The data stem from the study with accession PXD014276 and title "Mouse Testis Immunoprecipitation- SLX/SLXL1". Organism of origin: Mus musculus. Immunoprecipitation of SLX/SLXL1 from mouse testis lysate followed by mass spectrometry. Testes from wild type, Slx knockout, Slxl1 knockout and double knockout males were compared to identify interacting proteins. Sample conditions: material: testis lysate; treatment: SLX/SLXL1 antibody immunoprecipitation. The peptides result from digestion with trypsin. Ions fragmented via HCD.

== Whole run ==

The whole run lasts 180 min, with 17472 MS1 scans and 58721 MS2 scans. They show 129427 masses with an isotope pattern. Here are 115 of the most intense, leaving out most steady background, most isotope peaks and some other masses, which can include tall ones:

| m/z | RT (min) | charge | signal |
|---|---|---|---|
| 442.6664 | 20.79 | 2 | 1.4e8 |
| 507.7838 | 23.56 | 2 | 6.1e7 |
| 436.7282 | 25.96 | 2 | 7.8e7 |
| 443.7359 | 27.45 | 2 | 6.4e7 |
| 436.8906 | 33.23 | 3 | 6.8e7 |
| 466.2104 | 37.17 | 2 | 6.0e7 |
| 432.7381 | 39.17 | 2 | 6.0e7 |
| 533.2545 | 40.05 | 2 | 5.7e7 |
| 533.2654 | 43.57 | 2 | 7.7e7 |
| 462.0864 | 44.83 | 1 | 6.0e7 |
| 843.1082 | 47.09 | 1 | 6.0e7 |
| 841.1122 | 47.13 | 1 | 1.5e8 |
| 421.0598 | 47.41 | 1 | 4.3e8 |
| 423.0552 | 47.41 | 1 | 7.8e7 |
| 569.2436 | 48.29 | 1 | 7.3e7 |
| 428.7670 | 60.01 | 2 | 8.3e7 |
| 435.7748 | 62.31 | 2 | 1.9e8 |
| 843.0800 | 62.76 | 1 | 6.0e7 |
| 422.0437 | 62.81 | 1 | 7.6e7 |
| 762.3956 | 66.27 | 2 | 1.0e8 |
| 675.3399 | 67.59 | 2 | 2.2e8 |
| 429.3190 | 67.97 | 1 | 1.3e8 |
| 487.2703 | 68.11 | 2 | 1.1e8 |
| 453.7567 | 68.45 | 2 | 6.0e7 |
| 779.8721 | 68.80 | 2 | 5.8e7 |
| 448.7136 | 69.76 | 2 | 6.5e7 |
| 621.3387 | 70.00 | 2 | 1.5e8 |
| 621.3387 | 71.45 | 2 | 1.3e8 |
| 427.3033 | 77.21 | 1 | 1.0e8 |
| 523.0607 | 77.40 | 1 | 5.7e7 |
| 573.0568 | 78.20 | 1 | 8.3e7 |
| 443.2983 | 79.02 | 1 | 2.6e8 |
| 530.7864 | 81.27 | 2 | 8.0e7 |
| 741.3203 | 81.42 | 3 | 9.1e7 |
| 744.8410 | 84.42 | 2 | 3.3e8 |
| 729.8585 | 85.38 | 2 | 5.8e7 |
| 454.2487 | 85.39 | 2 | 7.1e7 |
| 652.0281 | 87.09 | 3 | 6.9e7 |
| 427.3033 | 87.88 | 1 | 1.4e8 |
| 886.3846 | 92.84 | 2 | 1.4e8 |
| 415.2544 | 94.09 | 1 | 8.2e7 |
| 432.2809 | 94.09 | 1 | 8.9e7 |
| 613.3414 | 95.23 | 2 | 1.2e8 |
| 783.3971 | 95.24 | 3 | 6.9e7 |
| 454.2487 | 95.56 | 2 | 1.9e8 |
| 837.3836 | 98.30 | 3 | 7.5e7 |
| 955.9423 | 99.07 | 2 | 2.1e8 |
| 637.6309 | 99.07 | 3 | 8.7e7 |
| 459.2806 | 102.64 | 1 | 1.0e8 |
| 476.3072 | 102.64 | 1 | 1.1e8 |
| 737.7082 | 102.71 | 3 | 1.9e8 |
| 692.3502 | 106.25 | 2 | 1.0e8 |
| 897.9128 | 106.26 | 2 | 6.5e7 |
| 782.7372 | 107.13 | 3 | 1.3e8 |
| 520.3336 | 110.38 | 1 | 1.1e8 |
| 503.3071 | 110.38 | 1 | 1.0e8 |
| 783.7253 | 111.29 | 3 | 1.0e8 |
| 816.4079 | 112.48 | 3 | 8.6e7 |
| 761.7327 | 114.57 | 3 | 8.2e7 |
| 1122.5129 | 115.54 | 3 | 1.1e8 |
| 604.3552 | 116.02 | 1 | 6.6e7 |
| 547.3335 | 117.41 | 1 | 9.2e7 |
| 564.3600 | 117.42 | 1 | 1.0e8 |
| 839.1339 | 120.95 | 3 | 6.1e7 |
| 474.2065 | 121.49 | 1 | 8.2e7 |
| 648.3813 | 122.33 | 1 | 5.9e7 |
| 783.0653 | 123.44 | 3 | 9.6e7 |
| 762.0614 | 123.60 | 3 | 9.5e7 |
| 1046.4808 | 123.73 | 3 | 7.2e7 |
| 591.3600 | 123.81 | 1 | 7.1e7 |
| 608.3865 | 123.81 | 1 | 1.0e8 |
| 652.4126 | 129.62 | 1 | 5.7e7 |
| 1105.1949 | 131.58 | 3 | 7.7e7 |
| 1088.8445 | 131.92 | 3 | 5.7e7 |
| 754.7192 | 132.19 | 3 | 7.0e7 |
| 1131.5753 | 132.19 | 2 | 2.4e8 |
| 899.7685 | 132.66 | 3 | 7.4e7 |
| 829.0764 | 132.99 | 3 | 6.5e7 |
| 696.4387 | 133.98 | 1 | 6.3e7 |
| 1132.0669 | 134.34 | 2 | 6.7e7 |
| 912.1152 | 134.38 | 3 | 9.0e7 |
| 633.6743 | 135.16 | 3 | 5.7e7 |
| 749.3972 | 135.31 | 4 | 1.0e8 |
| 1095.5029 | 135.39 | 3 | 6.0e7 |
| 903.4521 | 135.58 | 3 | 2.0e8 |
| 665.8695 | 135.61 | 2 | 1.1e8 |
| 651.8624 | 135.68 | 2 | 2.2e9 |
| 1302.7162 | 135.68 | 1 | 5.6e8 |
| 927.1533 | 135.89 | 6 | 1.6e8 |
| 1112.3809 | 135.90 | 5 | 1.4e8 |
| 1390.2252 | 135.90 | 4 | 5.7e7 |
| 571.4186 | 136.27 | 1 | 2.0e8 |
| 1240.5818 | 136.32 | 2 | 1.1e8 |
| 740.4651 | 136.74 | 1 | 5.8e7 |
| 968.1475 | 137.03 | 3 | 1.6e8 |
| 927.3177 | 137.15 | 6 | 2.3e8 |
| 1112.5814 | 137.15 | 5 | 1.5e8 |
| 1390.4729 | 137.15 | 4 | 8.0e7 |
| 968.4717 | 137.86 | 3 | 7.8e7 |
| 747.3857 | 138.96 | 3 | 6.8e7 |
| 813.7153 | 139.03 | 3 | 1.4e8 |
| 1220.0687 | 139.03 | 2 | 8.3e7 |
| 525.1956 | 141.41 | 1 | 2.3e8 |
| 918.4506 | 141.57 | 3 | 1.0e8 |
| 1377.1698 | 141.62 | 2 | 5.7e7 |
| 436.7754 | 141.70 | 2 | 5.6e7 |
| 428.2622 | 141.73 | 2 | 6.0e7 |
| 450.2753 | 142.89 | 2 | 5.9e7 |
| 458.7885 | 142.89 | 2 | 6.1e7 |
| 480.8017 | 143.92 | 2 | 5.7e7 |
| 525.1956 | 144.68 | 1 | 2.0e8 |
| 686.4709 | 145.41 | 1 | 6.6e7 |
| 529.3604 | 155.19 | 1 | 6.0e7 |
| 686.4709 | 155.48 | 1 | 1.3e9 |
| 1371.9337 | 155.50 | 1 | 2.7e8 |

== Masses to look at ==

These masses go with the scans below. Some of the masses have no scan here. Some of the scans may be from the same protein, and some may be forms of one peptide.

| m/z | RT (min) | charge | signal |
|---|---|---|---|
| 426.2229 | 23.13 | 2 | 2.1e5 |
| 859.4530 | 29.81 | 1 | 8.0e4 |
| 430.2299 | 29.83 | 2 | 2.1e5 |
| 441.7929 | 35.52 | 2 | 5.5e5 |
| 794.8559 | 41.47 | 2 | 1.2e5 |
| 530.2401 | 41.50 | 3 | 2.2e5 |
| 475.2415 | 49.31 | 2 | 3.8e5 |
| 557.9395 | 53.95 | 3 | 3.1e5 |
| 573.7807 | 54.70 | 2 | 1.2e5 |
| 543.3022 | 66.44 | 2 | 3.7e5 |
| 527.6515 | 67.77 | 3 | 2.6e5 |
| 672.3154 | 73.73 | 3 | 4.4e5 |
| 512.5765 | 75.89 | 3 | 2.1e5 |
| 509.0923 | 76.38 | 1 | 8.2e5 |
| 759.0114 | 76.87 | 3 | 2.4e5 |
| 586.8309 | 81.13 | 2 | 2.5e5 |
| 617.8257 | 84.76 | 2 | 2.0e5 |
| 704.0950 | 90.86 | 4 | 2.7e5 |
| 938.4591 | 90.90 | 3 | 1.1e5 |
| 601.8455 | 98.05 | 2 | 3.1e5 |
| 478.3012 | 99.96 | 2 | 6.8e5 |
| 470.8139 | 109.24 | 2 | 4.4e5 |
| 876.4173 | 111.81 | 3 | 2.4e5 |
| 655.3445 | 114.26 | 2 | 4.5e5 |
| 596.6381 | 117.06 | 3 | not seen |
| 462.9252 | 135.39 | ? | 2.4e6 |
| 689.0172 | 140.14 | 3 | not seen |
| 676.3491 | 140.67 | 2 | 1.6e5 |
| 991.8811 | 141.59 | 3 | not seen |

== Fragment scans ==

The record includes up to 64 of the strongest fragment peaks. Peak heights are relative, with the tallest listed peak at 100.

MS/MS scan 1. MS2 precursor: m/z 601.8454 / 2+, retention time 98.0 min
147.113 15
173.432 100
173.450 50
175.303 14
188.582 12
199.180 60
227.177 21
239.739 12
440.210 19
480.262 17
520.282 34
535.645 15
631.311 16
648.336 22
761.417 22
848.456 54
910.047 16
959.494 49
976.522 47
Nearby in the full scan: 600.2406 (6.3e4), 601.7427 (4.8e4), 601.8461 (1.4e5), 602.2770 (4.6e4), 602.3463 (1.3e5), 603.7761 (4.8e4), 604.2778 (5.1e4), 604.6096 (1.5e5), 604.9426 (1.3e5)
Proposed peptide: LLQSLQMELK, 99%
Annotated peaks:
147.113 15 y1
173.432 100 n/a
173.450 50 n/a
175.303 14 n/a
188.582 12 n/a
199.180 60 a2
227.177 21 b2
239.739 12 n/a
440.210 19 n/a
480.262 17 n/a
520.282 34 y4
535.645 15 n/a
631.311 16 y5-NH3
648.336 22 y5
761.417 22 y6
848.456 54 y7
910.047 16 n/a
959.494 49 y8-NH3
976.522 47 y8

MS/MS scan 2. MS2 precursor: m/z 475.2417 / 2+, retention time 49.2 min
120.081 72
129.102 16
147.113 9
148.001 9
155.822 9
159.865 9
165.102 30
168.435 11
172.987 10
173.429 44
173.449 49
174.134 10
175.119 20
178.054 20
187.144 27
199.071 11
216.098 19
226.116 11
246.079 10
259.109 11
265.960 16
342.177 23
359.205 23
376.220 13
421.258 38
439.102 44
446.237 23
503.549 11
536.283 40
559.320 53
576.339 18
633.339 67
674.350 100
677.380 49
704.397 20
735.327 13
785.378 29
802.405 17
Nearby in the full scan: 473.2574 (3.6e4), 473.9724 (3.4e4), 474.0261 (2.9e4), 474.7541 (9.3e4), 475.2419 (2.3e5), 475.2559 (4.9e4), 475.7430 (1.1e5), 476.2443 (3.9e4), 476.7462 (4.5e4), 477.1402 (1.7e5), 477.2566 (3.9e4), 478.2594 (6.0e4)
Proposed peptide: FQDLSPSR, 99%
Annotated peaks:
120.081 72 imm(F)
129.102 16 n/a
147.113 9 n/a
148.001 9 n/a
155.822 9 n/a
159.865 9 n/a
165.102 30 n/a
168.435 11 n/a
172.987 10 n/a
173.429 44 n/a
173.449 49 n/a
174.134 10 n/a
175.119 20 y1
178.054 20 n/a
187.144 27 n/a
199.071 11 n/a
216.098 19 n/a
226.116 11 n/a
246.079 10 n/a
259.109 11 b2-NH3
265.960 16 n/a
342.177 23 y3-NH3
359.205 23 y3
376.220 13 n/a
421.258 38 n/a
439.102 44 n/a
446.237 23 y4
503.549 11 n/a
536.283 40 n/a
559.320 53 y5
576.339 18 n/a
633.339 67 n/a
674.350 100 y6
677.380 49 n/a
704.397 20 n/a
735.327 13 n/a
785.378 29 y7-NH3
802.405 17 y7

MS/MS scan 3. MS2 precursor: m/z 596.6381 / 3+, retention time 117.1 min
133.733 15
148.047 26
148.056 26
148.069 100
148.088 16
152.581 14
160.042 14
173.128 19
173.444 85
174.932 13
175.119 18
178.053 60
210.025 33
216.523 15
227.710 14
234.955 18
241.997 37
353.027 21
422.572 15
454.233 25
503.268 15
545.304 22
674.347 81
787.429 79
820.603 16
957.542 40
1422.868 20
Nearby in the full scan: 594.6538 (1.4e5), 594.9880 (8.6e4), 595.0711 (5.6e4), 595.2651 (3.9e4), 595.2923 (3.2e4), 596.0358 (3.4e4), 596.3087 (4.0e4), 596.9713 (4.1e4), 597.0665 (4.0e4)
Proposed peptide: EQLTQC[Carbamidomethyl]AGLLEQLER, 90%
Annotated peaks:
133.733 15 n/a
148.047 26 n/a
148.056 26 n/a
148.069 100 n/a
148.088 16 n/a
152.581 14 n/a
160.042 14 n/a
173.128 19 n/a
173.444 85 n/a
174.932 13 n/a
175.119 18 y1
178.053 60 n/a
210.025 33 n/a
216.523 15 n/a
227.710 14 n/a
234.955 18 n/a
241.997 37 n/a
353.027 21 n/a
422.572 15 n/a
454.233 25 b4-H2O
503.268 15 n/a
545.304 22 y4
674.347 81 y5
787.429 79 y6
820.603 16 n/a
957.542 40 y8
1422.868 20 n/a

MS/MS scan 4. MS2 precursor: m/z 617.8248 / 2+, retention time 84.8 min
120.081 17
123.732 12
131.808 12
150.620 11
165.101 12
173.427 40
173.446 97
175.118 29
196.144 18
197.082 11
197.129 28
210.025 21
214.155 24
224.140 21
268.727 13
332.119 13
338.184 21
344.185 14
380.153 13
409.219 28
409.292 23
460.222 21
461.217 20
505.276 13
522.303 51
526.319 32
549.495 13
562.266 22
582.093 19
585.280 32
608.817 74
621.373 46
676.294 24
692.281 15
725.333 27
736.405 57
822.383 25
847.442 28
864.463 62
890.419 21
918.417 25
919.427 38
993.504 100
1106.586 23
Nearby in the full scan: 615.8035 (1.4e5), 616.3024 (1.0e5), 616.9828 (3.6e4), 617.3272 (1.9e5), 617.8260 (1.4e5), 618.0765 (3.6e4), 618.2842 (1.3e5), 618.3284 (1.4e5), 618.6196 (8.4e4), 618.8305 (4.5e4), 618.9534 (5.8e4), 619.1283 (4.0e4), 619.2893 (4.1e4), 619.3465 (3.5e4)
Proposed peptide: QLEQDVLAYR, 99%
Annotated peaks:
120.081 17 n/a
123.732 12 n/a
131.808 12 n/a
150.620 11 n/a
165.101 12 n/a
173.427 40 n/a
173.446 97 n/a
175.118 29 y1
196.144 18 n/a
197.082 11 n/a
197.129 28 n/a
210.025 21 n/a
214.155 24 a2
224.140 21 b2-H2O
268.727 13 n/a
332.119 13 n/a
338.184 21 y2
344.185 14 n/a
380.153 13 n/a
409.219 28 y3
409.292 23 n/a
460.222 21 n/a
461.217 20 n/a
505.276 13 y4-NH3
522.303 51 y4
526.319 32 n/a
549.495 13 n/a
562.266 22 n/a
582.093 19 n/a
585.280 32 n/a
608.817 74 p-H2O 2+
621.373 46 y5
676.294 24 n/a
692.281 15 n/a
725.333 27 n/a
736.405 57 y6
822.383 25 n/a
847.442 28 y7-NH3
864.463 62 y7
890.419 21 n/a
918.417 25 n/a
919.427 38 n/a
993.504 100 y8
1106.586 23 y9

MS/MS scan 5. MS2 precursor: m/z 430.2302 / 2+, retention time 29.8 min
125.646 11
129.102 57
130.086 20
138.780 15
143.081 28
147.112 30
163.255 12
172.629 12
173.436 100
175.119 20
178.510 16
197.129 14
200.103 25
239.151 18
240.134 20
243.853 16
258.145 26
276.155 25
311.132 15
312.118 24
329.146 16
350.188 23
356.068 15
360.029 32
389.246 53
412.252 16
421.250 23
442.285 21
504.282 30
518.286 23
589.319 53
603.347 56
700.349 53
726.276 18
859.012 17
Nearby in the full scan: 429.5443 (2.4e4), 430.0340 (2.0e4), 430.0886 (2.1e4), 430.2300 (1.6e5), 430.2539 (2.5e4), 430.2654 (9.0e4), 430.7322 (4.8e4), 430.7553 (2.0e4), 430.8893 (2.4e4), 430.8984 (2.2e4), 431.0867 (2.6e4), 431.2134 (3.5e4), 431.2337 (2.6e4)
Proposed peptide: AAQAELEK, 99%
Annotated peaks:
125.646 11 n/a
129.102 57 y1-H2O
130.086 20 y1-NH3
138.780 15 n/a
143.081 28 b2
147.112 30 y1
163.255 12 n/a
172.629 12 n/a
173.436 100 n/a
175.119 20 n/a
178.510 16 n/a
197.129 14 n/a
200.103 25 n/a
239.151 18 n/a
240.134 20 n/a
243.853 16 n/a
258.145 26 y2-H2O
276.155 25 y2
311.132 15 internal QAE-H2O
312.118 24 n/a
329.146 16 internal QAE
350.188 23 y6-H2O 2+
356.068 15 n/a
360.029 32 n/a
389.246 53 n/a
412.252 16 n/a
421.250 23 n/a
442.285 21 n/a
504.282 30 n/a
518.286 23 y4
589.319 53 y5
603.347 56 n/a
700.349 53 y6-NH3
726.276 18 n/a
859.012 17 n/a

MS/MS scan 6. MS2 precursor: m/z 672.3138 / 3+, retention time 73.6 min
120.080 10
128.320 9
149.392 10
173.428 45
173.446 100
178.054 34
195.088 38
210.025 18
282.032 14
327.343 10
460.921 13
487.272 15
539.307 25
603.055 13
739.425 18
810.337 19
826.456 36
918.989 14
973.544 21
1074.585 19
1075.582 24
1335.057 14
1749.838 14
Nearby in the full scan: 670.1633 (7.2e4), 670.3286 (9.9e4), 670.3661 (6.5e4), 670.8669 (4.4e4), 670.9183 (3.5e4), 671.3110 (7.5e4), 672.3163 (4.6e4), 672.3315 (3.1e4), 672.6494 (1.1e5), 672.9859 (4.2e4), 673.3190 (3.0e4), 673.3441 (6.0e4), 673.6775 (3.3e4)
Proposed peptide: GHIDEEEMTFSSLHQVR, 90%
Annotated peaks:
120.080 10 imm(F)
128.320 9 n/a
149.392 10 n/a
173.428 45 n/a
173.446 100 n/a
178.054 34 n/a
195.088 38 b2
210.025 18 n/a
282.032 14 n/a
327.343 10 n/a
460.921 13 n/a
487.272 15 y8 2+
539.307 25 y4
603.055 13 n/a
739.425 18 y6
810.337 19 b7
826.456 36 y7
918.989 14 n/a
973.544 21 y8
1074.585 19 y9
1075.582 24 y9 iso1
1335.057 14 n/a
1749.838 14 n/a

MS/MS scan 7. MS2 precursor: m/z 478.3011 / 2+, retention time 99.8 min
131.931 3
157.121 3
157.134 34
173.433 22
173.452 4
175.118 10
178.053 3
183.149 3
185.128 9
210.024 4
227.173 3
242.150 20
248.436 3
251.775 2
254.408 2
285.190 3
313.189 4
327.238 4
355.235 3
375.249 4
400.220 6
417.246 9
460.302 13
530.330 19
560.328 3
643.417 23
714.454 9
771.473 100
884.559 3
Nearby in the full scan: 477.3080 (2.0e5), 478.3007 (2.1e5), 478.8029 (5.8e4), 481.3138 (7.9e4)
Proposed peptide: ALGALLLER, 99%
Annotated peaks:
131.931 3 n/a
157.121 3 n/a
157.134 34 a2
173.433 22 n/a
173.452 4 n/a
175.118 10 y1
178.053 3 n/a
183.149 3 n/a
185.128 9 b2
210.024 4 n/a
227.173 3 n/a
242.150 20 b3
248.436 3 n/a
251.775 2 n/a
254.408 2 n/a
285.190 3 a4
313.189 4 b4
327.238 4 n/a
355.235 3 internal LGAL
375.249 4 n/a
400.220 6 y3-NH3
417.246 9 y3
460.302 13 n/a
530.330 19 y4
560.328 3 n/a
643.417 23 y5
714.454 9 y6
771.473 100 y7
884.559 3 y8

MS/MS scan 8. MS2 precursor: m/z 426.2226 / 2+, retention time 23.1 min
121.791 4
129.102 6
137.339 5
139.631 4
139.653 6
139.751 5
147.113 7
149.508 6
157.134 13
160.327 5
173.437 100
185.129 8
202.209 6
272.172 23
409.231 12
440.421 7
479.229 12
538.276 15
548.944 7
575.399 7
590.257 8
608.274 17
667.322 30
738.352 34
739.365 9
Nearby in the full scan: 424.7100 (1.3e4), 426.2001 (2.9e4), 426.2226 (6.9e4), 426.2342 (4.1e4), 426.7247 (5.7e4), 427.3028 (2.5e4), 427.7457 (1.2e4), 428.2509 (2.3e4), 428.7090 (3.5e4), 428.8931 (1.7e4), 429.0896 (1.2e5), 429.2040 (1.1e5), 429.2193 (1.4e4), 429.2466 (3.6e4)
Proposed peptide: LAEEHPR, 99%
Annotated peaks:
121.791 4 n/a
129.102 6 n/a
137.339 5 n/a
139.631 4 n/a
139.653 6 n/a
139.751 5 n/a
147.113 7 n/a
149.508 6 n/a
157.134 13 a2
160.327 5 n/a
173.437 100 n/a
185.129 8 b2
202.209 6 n/a
272.172 23 y2
409.231 12 y3
440.421 7 n/a
479.229 12 n/a
538.276 15 y4
548.944 7 n/a
575.399 7 n/a
590.257 8 n/a
608.274 17 n/a
667.322 30 y5
738.352 34 y6
739.365 9 n/a

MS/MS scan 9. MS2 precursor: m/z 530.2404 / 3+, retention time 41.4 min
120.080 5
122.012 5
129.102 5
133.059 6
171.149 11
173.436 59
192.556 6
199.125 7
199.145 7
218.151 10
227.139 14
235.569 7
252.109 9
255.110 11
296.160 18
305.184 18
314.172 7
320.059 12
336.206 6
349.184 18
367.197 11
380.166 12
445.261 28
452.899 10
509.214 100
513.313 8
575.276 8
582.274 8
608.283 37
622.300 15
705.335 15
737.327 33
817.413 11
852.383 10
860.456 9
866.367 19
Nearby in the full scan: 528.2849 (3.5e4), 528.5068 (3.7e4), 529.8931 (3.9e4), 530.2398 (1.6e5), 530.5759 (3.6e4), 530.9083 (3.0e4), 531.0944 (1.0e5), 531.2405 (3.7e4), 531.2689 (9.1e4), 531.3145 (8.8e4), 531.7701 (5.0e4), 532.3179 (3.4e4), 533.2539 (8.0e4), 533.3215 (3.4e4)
Proposed peptide: HNQELTEEVC[Carbamidomethyl]SSR, 99%
Annotated peaks:
120.080 5 n/a
122.012 5 n/a
129.102 5 n/a
133.059 6 n/a
171.149 11 n/a
173.436 59 n/a
192.556 6 n/a
199.125 7 n/a
199.145 7 n/a
218.151 10 n/a
227.139 14 n/a
235.569 7 n/a
252.109 9 b2
255.110 11 b4 2+
296.160 18 n/a
305.184 18 n/a
314.172 7 n/a
320.059 12 n/a
336.206 6 n/a
349.184 18 y3
367.197 11 n/a
380.166 12 b3
445.261 28 n/a
452.899 10 n/a
509.214 100 b4
513.313 8 n/a
575.276 8 n/a
582.274 8 n/a
608.283 37 y5
622.300 15 b5
705.335 15 b6-H2O
737.327 33 y6
817.413 11 n/a
852.383 10 b7
860.456 9 n/a
866.367 19 y7

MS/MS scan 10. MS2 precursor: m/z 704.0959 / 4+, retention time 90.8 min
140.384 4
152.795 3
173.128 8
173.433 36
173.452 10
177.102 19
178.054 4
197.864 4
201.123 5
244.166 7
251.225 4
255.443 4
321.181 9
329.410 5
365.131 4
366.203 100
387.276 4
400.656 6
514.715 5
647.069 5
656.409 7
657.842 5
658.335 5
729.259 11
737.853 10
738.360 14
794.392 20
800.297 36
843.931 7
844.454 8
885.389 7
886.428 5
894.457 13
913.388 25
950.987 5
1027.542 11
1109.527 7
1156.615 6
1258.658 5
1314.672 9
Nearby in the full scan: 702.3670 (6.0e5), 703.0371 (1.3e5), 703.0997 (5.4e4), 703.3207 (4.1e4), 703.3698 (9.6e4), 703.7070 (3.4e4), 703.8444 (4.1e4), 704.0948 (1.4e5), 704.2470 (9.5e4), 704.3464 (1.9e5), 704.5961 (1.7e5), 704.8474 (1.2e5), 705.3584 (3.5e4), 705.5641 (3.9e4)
Proposed peptide: HSQC[Carbamidomethyl]SEAIITVLC[Carbamidomethyl]GTEGAQDGLNKPK, 90%
Annotated peaks:
140.384 4 n/a
152.795 3 n/a
173.128 8 internal TV-CO
173.433 36 n/a
173.452 10 n/a
177.102 19 n/a
178.054 4 n/a
197.864 4 n/a
201.123 5 internal TV
244.166 7 y2
251.225 4 n/a
255.443 4 n/a
321.181 9 n/a
329.410 5 n/a
365.131 4 b6 2+
366.203 100 n/a
387.276 4 n/a
400.656 6 b7 2+
514.715 5 n/a
647.069 5 n/a
656.409 7 y6
657.842 5 y13 2+
658.335 5 n/a
729.259 11 b6
737.853 10 y14 2+
738.360 14 y14 2+ iso1
794.392 20 y15 2+
800.297 36 b7
843.931 7 y16 2+
844.454 8 n/a
885.389 7 b16-NH3 2+
886.428 5 n/a
894.457 13 y17 2+
913.388 25 b8
950.987 5 y18 2+
1027.542 11 y10
1109.527 7 n/a
1156.615 6 y11
1258.658 5 n/a
1314.672 9 y13

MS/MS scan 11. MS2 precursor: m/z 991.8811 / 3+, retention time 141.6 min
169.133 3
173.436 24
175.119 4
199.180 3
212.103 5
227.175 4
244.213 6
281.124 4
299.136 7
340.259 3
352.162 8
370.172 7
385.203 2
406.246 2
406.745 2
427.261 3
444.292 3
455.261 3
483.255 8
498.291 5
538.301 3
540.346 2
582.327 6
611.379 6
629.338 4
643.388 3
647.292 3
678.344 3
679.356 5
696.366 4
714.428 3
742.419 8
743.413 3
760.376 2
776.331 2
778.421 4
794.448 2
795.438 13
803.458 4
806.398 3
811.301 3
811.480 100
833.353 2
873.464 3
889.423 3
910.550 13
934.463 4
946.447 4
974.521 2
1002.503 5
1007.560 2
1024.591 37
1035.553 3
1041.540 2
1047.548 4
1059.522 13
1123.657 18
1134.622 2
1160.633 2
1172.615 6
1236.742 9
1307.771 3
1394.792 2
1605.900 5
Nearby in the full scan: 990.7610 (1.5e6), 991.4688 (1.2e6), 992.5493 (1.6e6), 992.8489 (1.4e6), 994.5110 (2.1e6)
Proposed peptide: LILAEAMMEGLPVPNSALVNVPAAQAVVR, 99%
Annotated peaks:
169.133 3 n/a
173.436 24 n/a
175.119 4 y1
199.180 3 a2
212.103 5 internal PN
227.175 4 b2
244.213 6 n/a
281.124 4 internal PNS-H2O
299.136 7 internal PNS
340.259 3 b3
352.162 8 n/a
370.172 7 internal PNSA
385.203 2 n/a
406.246 2 y8 2+
406.745 2 y8 2+ iso1
427.261 3 y4-NH3
444.292 3 y4
455.261 3 n/a
483.255 8 internal PNSAL
498.291 5 n/a
538.301 3 internal PAAQAV
540.346 2 b5
582.327 6 internal PNSALV
611.379 6 b6
629.338 4 n/a
643.388 3 y6
647.292 3 n/a
678.344 3 n/a
679.356 5 n/a
696.366 4 n/a
714.428 3 y7
742.419 8 b7
743.413 3 n/a
760.376 2 n/a
776.331 2 n/a
778.421 4 n/a
794.448 2 y8-NH3
795.438 13 n/a
803.458 4 y16 2+
806.398 3 n/a
811.301 3 n/a
811.480 100 y8
833.353 2 n/a
873.464 3 b8
889.423 3 n/a
910.550 13 y9
934.463 4 n/a
946.447 4 n/a
974.521 2 n/a
1002.503 5 b9
1007.560 2 y10-NH3
1024.591 37 y10
1035.553 3 n/a
1041.540 2 n/a
1047.548 4 n/a
1059.522 13 b10
1123.657 18 y11
1134.622 2 n/a
1160.633 2 n/a
1172.615 6 b11
1236.742 9 y12
1307.771 3 y13
1394.792 2 y14
1605.900 5 y16

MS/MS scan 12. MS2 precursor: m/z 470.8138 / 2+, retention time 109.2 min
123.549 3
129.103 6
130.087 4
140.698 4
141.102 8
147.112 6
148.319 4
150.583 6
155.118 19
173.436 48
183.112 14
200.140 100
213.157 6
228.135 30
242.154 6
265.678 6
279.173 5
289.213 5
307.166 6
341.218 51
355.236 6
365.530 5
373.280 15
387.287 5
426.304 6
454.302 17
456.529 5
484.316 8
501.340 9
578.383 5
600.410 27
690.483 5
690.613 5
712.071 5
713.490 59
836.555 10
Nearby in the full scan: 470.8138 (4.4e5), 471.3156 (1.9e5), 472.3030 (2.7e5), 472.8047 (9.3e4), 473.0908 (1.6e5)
Proposed peptide: NIIVQLLK, 99%
Annotated peaks:
123.549 3 n/a
129.103 6 y1-H2O
130.087 4 y1-NH3
140.698 4 n/a
141.102 8 n/a
147.112 6 y1
148.319 4 n/a
150.583 6 n/a
155.118 19 n/a
173.436 48 n/a
183.112 14 n/a
200.140 100 a2
213.157 6 internal IV
228.135 30 b2
242.154 6 n/a
265.678 6 n/a
279.173 5 n/a
289.213 5 n/a
307.166 6 n/a
341.218 51 b3
355.236 6 internal QLL
365.530 5 n/a
373.280 15 y3
387.287 5 n/a
426.304 6 n/a
454.302 17 internal IIVQ
456.529 5 n/a
484.316 8 y4-NH3
501.340 9 y4
578.383 5 n/a
600.410 27 y5
690.483 5 n/a
690.613 5 n/a
712.071 5 n/a
713.490 59 y6
836.555 10 n/a

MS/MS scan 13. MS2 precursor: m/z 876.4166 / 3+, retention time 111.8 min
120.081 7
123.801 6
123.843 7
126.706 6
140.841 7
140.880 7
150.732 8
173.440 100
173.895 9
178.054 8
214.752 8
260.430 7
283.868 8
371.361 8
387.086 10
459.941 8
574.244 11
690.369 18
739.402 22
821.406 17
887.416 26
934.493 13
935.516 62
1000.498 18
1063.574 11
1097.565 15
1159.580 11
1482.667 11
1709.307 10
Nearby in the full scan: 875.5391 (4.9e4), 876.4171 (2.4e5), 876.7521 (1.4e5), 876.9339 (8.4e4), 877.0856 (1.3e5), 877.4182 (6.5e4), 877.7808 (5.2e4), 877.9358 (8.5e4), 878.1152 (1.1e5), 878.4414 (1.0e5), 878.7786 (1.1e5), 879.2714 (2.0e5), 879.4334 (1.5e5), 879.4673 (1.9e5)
Proposed peptide: SNEKDLEAIQQNC[Carbamidomethyl]YLMTAEELK, 90%
Annotated peaks:
120.081 7 n/a
123.801 6 n/a
123.843 7 n/a
126.706 6 n/a
140.841 7 n/a
140.880 7 n/a
150.732 8 n/a
173.440 100 n/a
173.895 9 n/a
178.054 8 n/a
214.752 8 n/a
260.430 7 n/a
283.868 8 n/a
371.361 8 n/a
387.086 10 n/a
459.941 8 n/a
574.244 11 b5
690.369 18 y6
739.402 22 n/a
821.406 17 y7
887.416 26 b8
934.493 13 y8
935.516 62 n/a
1000.498 18 b9
1063.574 11 n/a
1097.565 15 y9
1159.580 11 n/a
1482.667 11 y12-NH3
1709.307 10 n/a

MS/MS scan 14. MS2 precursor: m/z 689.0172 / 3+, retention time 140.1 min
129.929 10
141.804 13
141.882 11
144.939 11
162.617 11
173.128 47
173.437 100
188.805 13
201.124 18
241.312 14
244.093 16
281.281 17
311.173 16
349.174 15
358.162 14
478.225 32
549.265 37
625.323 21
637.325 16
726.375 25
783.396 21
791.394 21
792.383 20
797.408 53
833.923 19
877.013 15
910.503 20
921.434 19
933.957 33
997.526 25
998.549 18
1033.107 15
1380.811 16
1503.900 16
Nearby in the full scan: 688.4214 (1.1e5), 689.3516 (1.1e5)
Proposed peptide: ENLEDLLGPSSIATYLDSK, 90%
Annotated peaks:
129.929 10 n/a
141.804 13 n/a
141.882 11 n/a
144.939 11 n/a
162.617 11 n/a
173.128 47 n/a
173.437 100 n/a
188.805 13 n/a
201.124 18 n/a
241.312 14 n/a
244.093 16 b2
281.281 17 n/a
311.173 16 n/a
349.174 15 y3
358.162 14 internal LED
478.225 32 n/a
549.265 37 n/a
625.323 21 y5
637.325 16 n/a
726.375 25 y6
783.396 21 n/a
791.394 21 n/a
792.383 20 n/a
797.408 53 y7
833.923 19 n/a
877.013 15 n/a
910.503 20 n/a
921.434 19 n/a
933.957 33 n/a
997.526 25 y9
998.549 18 n/a
1033.107 15 n/a
1380.811 16 n/a
1503.900 16 n/a

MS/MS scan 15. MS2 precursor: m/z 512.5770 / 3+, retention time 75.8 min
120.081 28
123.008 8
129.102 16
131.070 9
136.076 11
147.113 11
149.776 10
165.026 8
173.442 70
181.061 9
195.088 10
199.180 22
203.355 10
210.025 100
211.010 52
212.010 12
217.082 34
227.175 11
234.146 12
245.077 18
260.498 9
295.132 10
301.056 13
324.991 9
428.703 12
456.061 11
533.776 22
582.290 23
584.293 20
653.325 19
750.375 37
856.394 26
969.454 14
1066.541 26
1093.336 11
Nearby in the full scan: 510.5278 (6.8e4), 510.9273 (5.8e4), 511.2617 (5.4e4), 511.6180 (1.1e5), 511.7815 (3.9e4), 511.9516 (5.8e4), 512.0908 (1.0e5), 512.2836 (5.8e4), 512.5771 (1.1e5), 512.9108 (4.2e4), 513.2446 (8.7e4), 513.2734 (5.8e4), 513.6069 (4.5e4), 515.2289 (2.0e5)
Proposed peptide: DELGHSFPANSFSK, 90%
Annotated peaks:
120.081 28 imm(F)
123.008 8 n/a
129.102 16 y1-H2O
131.070 9 n/a
136.076 11 n/a
147.113 11 y1
149.776 10 n/a
165.026 8 n/a
173.442 70 n/a
181.061 9 n/a
195.088 10 n/a
199.180 22 n/a
203.355 10 n/a
210.025 100 n/a
211.010 52 n/a
212.010 12 n/a
217.082 34 a2
227.175 11 n/a
234.146 12 y2
245.077 18 b2
260.498 9 n/a
295.132 10 n/a
301.056 13 n/a
324.991 9 n/a
428.703 12 n/a
456.061 11 n/a
533.776 22 n/a
582.290 23 y5
584.293 20 n/a
653.325 19 y6
750.375 37 y7
856.394 26 n/a
969.454 14 n/a
1066.541 26 n/a
1093.336 11 n/a

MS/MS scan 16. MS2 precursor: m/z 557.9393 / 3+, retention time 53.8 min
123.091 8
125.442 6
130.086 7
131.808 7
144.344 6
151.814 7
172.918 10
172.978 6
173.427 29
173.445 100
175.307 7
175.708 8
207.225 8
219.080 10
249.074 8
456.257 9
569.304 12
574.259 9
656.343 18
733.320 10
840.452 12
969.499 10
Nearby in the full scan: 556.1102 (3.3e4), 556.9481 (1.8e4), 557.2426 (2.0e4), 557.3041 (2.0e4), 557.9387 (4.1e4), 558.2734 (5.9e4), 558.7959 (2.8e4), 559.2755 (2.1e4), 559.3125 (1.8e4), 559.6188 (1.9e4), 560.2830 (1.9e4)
Proposed peptide: MDVQTQEALSPTSHK, 90%
Annotated peaks:
123.091 8 n/a
125.442 6 n/a
130.086 7 y1-NH3
131.808 7 n/a
144.344 6 n/a
151.814 7 n/a
172.918 10 n/a
172.978 6 n/a
173.427 29 n/a
173.445 100 n/a
175.307 7 n/a
175.708 8 n/a
207.225 8 n/a
219.080 10 a2
249.074 8 n/a
456.257 9 n/a
569.304 12 y5
574.259 9 n/a
656.343 18 y6
733.320 10 n/a
840.452 12 y8
969.499 10 y9

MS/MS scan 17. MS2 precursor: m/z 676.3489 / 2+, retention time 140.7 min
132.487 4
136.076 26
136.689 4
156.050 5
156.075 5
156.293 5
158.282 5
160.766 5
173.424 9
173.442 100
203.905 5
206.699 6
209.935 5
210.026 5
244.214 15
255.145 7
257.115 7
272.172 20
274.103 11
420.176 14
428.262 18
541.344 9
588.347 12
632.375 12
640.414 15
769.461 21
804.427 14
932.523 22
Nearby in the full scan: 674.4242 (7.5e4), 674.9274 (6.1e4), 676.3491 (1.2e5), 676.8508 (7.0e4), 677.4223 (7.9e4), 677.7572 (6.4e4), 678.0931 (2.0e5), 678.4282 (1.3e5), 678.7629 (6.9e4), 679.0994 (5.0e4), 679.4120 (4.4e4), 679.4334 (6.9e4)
Proposed peptide: [Acetyl]-VDYYEVLGVPR, 99%
Annotated peaks:
132.487 4 n/a
136.076 26 imm(Y)
136.689 4 n/a
156.050 5 n/a
156.075 5 n/a
156.293 5 n/a
158.282 5 n/a
160.766 5 n/a
173.424 9 n/a
173.442 100 n/a
203.905 5 n/a
206.699 6 n/a
209.935 5 n/a
210.026 5 n/a
244.214 15 n/a
255.145 7 y2-NH3
257.115 7 b2
272.172 20 y2
274.103 11 n/a
420.176 14 b3
428.262 18 y4
541.344 9 y5
588.347 12 n/a
632.375 12 n/a
640.414 15 y6
769.461 21 y7
804.427 14 n/a
932.523 22 y8

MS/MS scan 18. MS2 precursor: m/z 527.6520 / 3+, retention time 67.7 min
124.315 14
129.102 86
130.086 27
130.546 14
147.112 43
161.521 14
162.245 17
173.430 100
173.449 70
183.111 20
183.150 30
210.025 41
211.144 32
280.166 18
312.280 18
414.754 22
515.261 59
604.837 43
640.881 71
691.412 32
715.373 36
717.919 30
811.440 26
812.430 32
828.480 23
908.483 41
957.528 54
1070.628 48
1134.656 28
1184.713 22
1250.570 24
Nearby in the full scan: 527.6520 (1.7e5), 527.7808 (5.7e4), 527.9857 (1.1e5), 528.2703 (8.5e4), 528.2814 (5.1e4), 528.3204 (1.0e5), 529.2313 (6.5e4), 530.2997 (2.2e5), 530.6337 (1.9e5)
Proposed peptide: KATPLLESRPDLLK, 99%
Annotated peaks:
124.315 14 n/a
129.102 86 y1-H2O
130.086 27 y1-NH3
130.546 14 n/a
147.112 43 y1
161.521 14 n/a
162.245 17 n/a
173.430 100 n/a
173.449 70 n/a
183.111 20 b2-NH3
183.150 30 n/a
210.025 41 n/a
211.144 32 n/a
280.166 18 n/a
312.280 18 n/a
414.754 22 y7 2+
515.261 59 n/a
604.837 43 b11 2+
640.881 71 y11 2+
691.412 32 y12 2+
715.373 36 n/a
717.919 30 b13 2+
811.440 26 n/a
812.430 32 n/a
828.480 23 y7
908.483 41 n/a
957.528 54 y8
1070.628 48 y9
1134.656 28 n/a
1184.713 22 n/a
1250.570 24 n/a

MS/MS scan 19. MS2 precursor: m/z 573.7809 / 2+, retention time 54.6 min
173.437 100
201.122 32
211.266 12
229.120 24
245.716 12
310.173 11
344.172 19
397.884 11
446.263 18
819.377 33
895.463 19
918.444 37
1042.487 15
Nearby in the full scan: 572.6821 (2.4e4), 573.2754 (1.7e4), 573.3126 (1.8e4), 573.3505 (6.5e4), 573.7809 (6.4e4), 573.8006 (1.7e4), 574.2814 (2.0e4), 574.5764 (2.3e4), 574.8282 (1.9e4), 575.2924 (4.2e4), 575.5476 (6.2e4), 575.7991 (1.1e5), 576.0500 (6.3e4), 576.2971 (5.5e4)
Proposed peptide: VEVEEDGELK, 90%
Annotated peaks:
173.437 100 n/a
201.122 32 a2
211.266 12 n/a
229.120 24 b2
245.716 12 n/a
310.173 11 b3-H2O
344.172 19 n/a
397.884 11 n/a
446.263 18 y4
819.377 33 y7
895.463 19 n/a
918.444 37 y8
1042.487 15 n/a

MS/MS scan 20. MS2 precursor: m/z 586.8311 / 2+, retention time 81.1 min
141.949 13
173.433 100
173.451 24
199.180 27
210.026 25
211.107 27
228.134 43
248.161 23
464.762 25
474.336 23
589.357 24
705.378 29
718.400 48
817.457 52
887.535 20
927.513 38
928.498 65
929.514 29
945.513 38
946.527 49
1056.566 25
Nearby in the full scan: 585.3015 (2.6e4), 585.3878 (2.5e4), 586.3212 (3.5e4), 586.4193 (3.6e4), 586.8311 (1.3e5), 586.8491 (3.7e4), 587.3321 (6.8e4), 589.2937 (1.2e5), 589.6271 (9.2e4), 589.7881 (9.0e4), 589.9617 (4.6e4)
Proposed peptide: VQQVEDLLTK, 99%
Annotated peaks:
141.949 13 n/a
173.433 100 n/a
173.451 24 n/a
199.180 27 n/a
210.026 25 n/a
211.107 27 b2-NH3
228.134 43 b2
248.161 23 y2
464.762 25 n/a
474.336 23 y4
589.357 24 y5
705.378 29 n/a
718.400 48 y6
817.457 52 y7
887.535 20 n/a
927.513 38 y8-H2O
928.498 65 y8-NH3
929.514 29 n/a
945.513 38 n/a
946.527 49 n/a
1056.566 25 y9-NH3

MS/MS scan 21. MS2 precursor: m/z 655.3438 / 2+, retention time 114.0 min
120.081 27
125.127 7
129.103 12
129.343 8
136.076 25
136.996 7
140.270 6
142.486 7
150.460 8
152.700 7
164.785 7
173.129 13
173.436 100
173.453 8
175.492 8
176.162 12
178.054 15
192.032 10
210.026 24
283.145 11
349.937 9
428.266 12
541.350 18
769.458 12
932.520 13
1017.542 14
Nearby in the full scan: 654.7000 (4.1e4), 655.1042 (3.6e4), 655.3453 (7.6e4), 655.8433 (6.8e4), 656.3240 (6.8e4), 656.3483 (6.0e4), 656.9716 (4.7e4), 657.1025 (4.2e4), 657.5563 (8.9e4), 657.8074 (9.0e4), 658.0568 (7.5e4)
Against scan 17, this peptide measures about 42.01 Da lighter. Recurring here: scan 17's y4, y5, y7 and y8.
Proposed peptide: VDYYEVLGVPR, 90%
Annotated peaks:
120.081 27 n/a
125.127 7 n/a
129.103 12 n/a
129.343 8 n/a
136.076 25 imm(Y)
136.996 7 n/a
140.270 6 n/a
142.486 7 n/a
150.460 8 n/a
152.700 7 n/a
164.785 7 n/a
173.129 13 n/a
173.436 100 n/a
173.453 8 n/a
175.492 8 n/a
176.162 12 n/a
178.054 15 n/a
192.032 10 n/a
210.026 24 n/a
283.145 11 n/a
349.937 9 n/a
428.266 12 y4
541.350 18 y5
769.458 12 y7
932.520 13 y8
1017.542 14 n/a

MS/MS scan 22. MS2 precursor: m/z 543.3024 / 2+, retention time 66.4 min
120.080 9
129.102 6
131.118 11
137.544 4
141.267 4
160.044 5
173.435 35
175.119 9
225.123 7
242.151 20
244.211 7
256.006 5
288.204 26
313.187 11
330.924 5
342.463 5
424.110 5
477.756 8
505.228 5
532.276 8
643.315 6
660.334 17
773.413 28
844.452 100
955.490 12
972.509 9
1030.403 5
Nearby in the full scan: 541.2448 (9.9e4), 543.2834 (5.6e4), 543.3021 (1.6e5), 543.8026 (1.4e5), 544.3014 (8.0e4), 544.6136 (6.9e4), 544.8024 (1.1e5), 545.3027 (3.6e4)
Proposed peptide: IQALQEDLR, 99%
Annotated peaks:
120.080 9 n/a
129.102 6 n/a
131.118 11 n/a
137.544 4 n/a
141.267 4 n/a
160.044 5 n/a
173.435 35 n/a
175.119 9 y1
225.123 7 b2-NH3
242.151 20 b2
244.211 7 n/a
256.006 5 n/a
288.204 26 y2
313.187 11 b3
330.924 5 n/a
342.463 5 n/a
424.110 5 n/a
477.756 8 y8-H2O 2+
505.228 5 n/a
532.276 8 y4
643.315 6 n/a
660.334 17 y5
773.413 28 y6
844.452 100 y7
955.490 12 y8-NH3
972.509 9 y8
1030.403 5 n/a

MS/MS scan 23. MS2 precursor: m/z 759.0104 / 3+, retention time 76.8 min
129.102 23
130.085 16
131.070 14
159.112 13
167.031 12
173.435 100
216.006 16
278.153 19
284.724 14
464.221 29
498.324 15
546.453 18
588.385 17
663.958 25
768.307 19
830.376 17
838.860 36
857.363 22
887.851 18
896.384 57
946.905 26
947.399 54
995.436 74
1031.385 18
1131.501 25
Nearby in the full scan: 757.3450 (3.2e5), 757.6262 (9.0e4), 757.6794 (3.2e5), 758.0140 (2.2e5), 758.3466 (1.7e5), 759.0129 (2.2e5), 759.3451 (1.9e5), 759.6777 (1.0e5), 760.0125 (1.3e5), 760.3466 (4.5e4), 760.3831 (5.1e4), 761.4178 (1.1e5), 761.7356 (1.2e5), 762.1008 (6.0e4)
Proposed peptide: VSVPTN[Deamidated]GQC[Carbamidomethyl]SLHC[Carbamidomethyl]EQIGEMK, 90%
Annotated peaks:
129.102 23 y1-H2O
130.085 16 y1-NH3
131.070 14 y2-NH3 2+
159.112 13 a2
167.031 12 n/a
173.435 100 n/a
216.006 16 n/a
278.153 19 y2
284.724 14 n/a
464.221 29 y4
498.324 15 n/a
546.453 18 n/a
588.385 17 n/a
663.958 25 y17 3+
768.307 19 n/a
830.376 17 n/a
838.860 36 y14 2+
857.363 22 n/a
887.851 18 n/a
896.384 57 y15 2+
946.905 26 y16 2+
947.399 54 y16 2+ iso1
995.436 74 y17 2+
1031.385 18 n/a
1131.501 25 y9

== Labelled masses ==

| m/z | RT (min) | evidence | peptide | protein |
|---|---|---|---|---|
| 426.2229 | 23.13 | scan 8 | LAEEHPR | Cdk5rap2 |
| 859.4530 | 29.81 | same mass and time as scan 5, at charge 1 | AAQAELEK | Cdk5rap2 |
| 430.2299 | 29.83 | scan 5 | AAQAELEK | Cdk5rap2 |
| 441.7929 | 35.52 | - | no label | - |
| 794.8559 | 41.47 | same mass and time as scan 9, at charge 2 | HNQELTEEVC[Carbamidomethyl]SSR | Cdk5rap2 |
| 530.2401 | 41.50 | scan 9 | HNQELTEEVC[Carbamidomethyl]SSR | Cdk5rap2 |
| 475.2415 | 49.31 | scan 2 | FQDLSPSR | Cdk5rap2 |
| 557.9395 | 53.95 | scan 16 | MDVQTQEALSPTSHK | Cdk5rap2 |
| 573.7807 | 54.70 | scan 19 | VEVEEDGELK | Dnajb3 |
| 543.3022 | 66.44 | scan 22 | IQALQEDLR | Cdk5rap2 |
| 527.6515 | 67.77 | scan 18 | KATPLLESRPDLLK | Cdk5rap2 |
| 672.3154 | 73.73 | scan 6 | GHIDEEEMTFSSLHQVR | Cdk5rap2 |
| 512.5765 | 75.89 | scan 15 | DELGHSFPANSFSK | Cdk5rap2 |
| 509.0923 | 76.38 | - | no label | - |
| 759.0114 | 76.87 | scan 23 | VSVPTN[Deamidated]GQC[Carbamidomethyl]SLHC[Carbamidomethyl]EQIGEMK | Cdk5rap2 |
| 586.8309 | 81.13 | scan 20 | VQQVEDLLTK | Cdk5rap2 |
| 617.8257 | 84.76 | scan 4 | QLEQDVLAYR | Cdk5rap2 |
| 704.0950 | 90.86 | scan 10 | HSQC[Carbamidomethyl]SEAIITVLC[Carbamidomethyl]GTEGAQDGLNKPK | Cdk5rap2 |
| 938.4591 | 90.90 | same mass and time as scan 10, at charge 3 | HSQC[Carbamidomethyl]SEAIITVLC[Carbamidomethyl]GTEGAQDGLNKPK | Cdk5rap2 |
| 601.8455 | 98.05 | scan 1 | LLQSLQMELK | Cdk5rap2 |
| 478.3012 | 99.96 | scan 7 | ALGALLLER | Cdk5rap2 |
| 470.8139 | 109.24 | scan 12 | NIIVQLLK | Cdk5rap2 |
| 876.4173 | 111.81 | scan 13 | SNEKDLEAIQQNC[Carbamidomethyl]YLMTAEELK | Cdk5rap2 |
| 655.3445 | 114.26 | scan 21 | VDYYEVLGVPR | Dnajb3 |
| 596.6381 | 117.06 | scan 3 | EQLTQC[Carbamidomethyl]AGLLEQLER | Cdk5rap2 |
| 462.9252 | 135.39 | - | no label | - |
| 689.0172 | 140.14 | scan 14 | ENLEDLLGPSSIATYLDSK | Cdk5rap2 |
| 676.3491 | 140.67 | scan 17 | [Acetyl]-VDYYEVLGVPR | Dnajb3 |
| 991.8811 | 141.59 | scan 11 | LILAEAMMEGLPVPNSALVNVPAAQAVVR | Cdk5rap2 |

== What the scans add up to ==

- Scans 1, 2, 3, 4, 5, 6, 7, 8, 9, 10, 11, 12, 13, 14, 15, 16, 18, 20, 22 and 23: 20 peptides of CDK5 regulatory subunit-associated protein 2 (Cdk5rap2, Q8K389). These scans cover residues 152-161, 172-179, 287-295, 494-515, 588-597, 780-802, 832-845, 991-1019, 1072-1090, 1133-1183, 1239-1246, 1305-1319, 1525-1537, 1560-1569, 1574-1580, 1680-1694 and 1732-1751 of its 1822 residues.
- Scans 17, 19 and 21: 2 peptides of DnaJ homolog subfamily B member 3 (Dnajb3, O35723). These scans cover residues 2-12 and 217-226 of its 242 residues.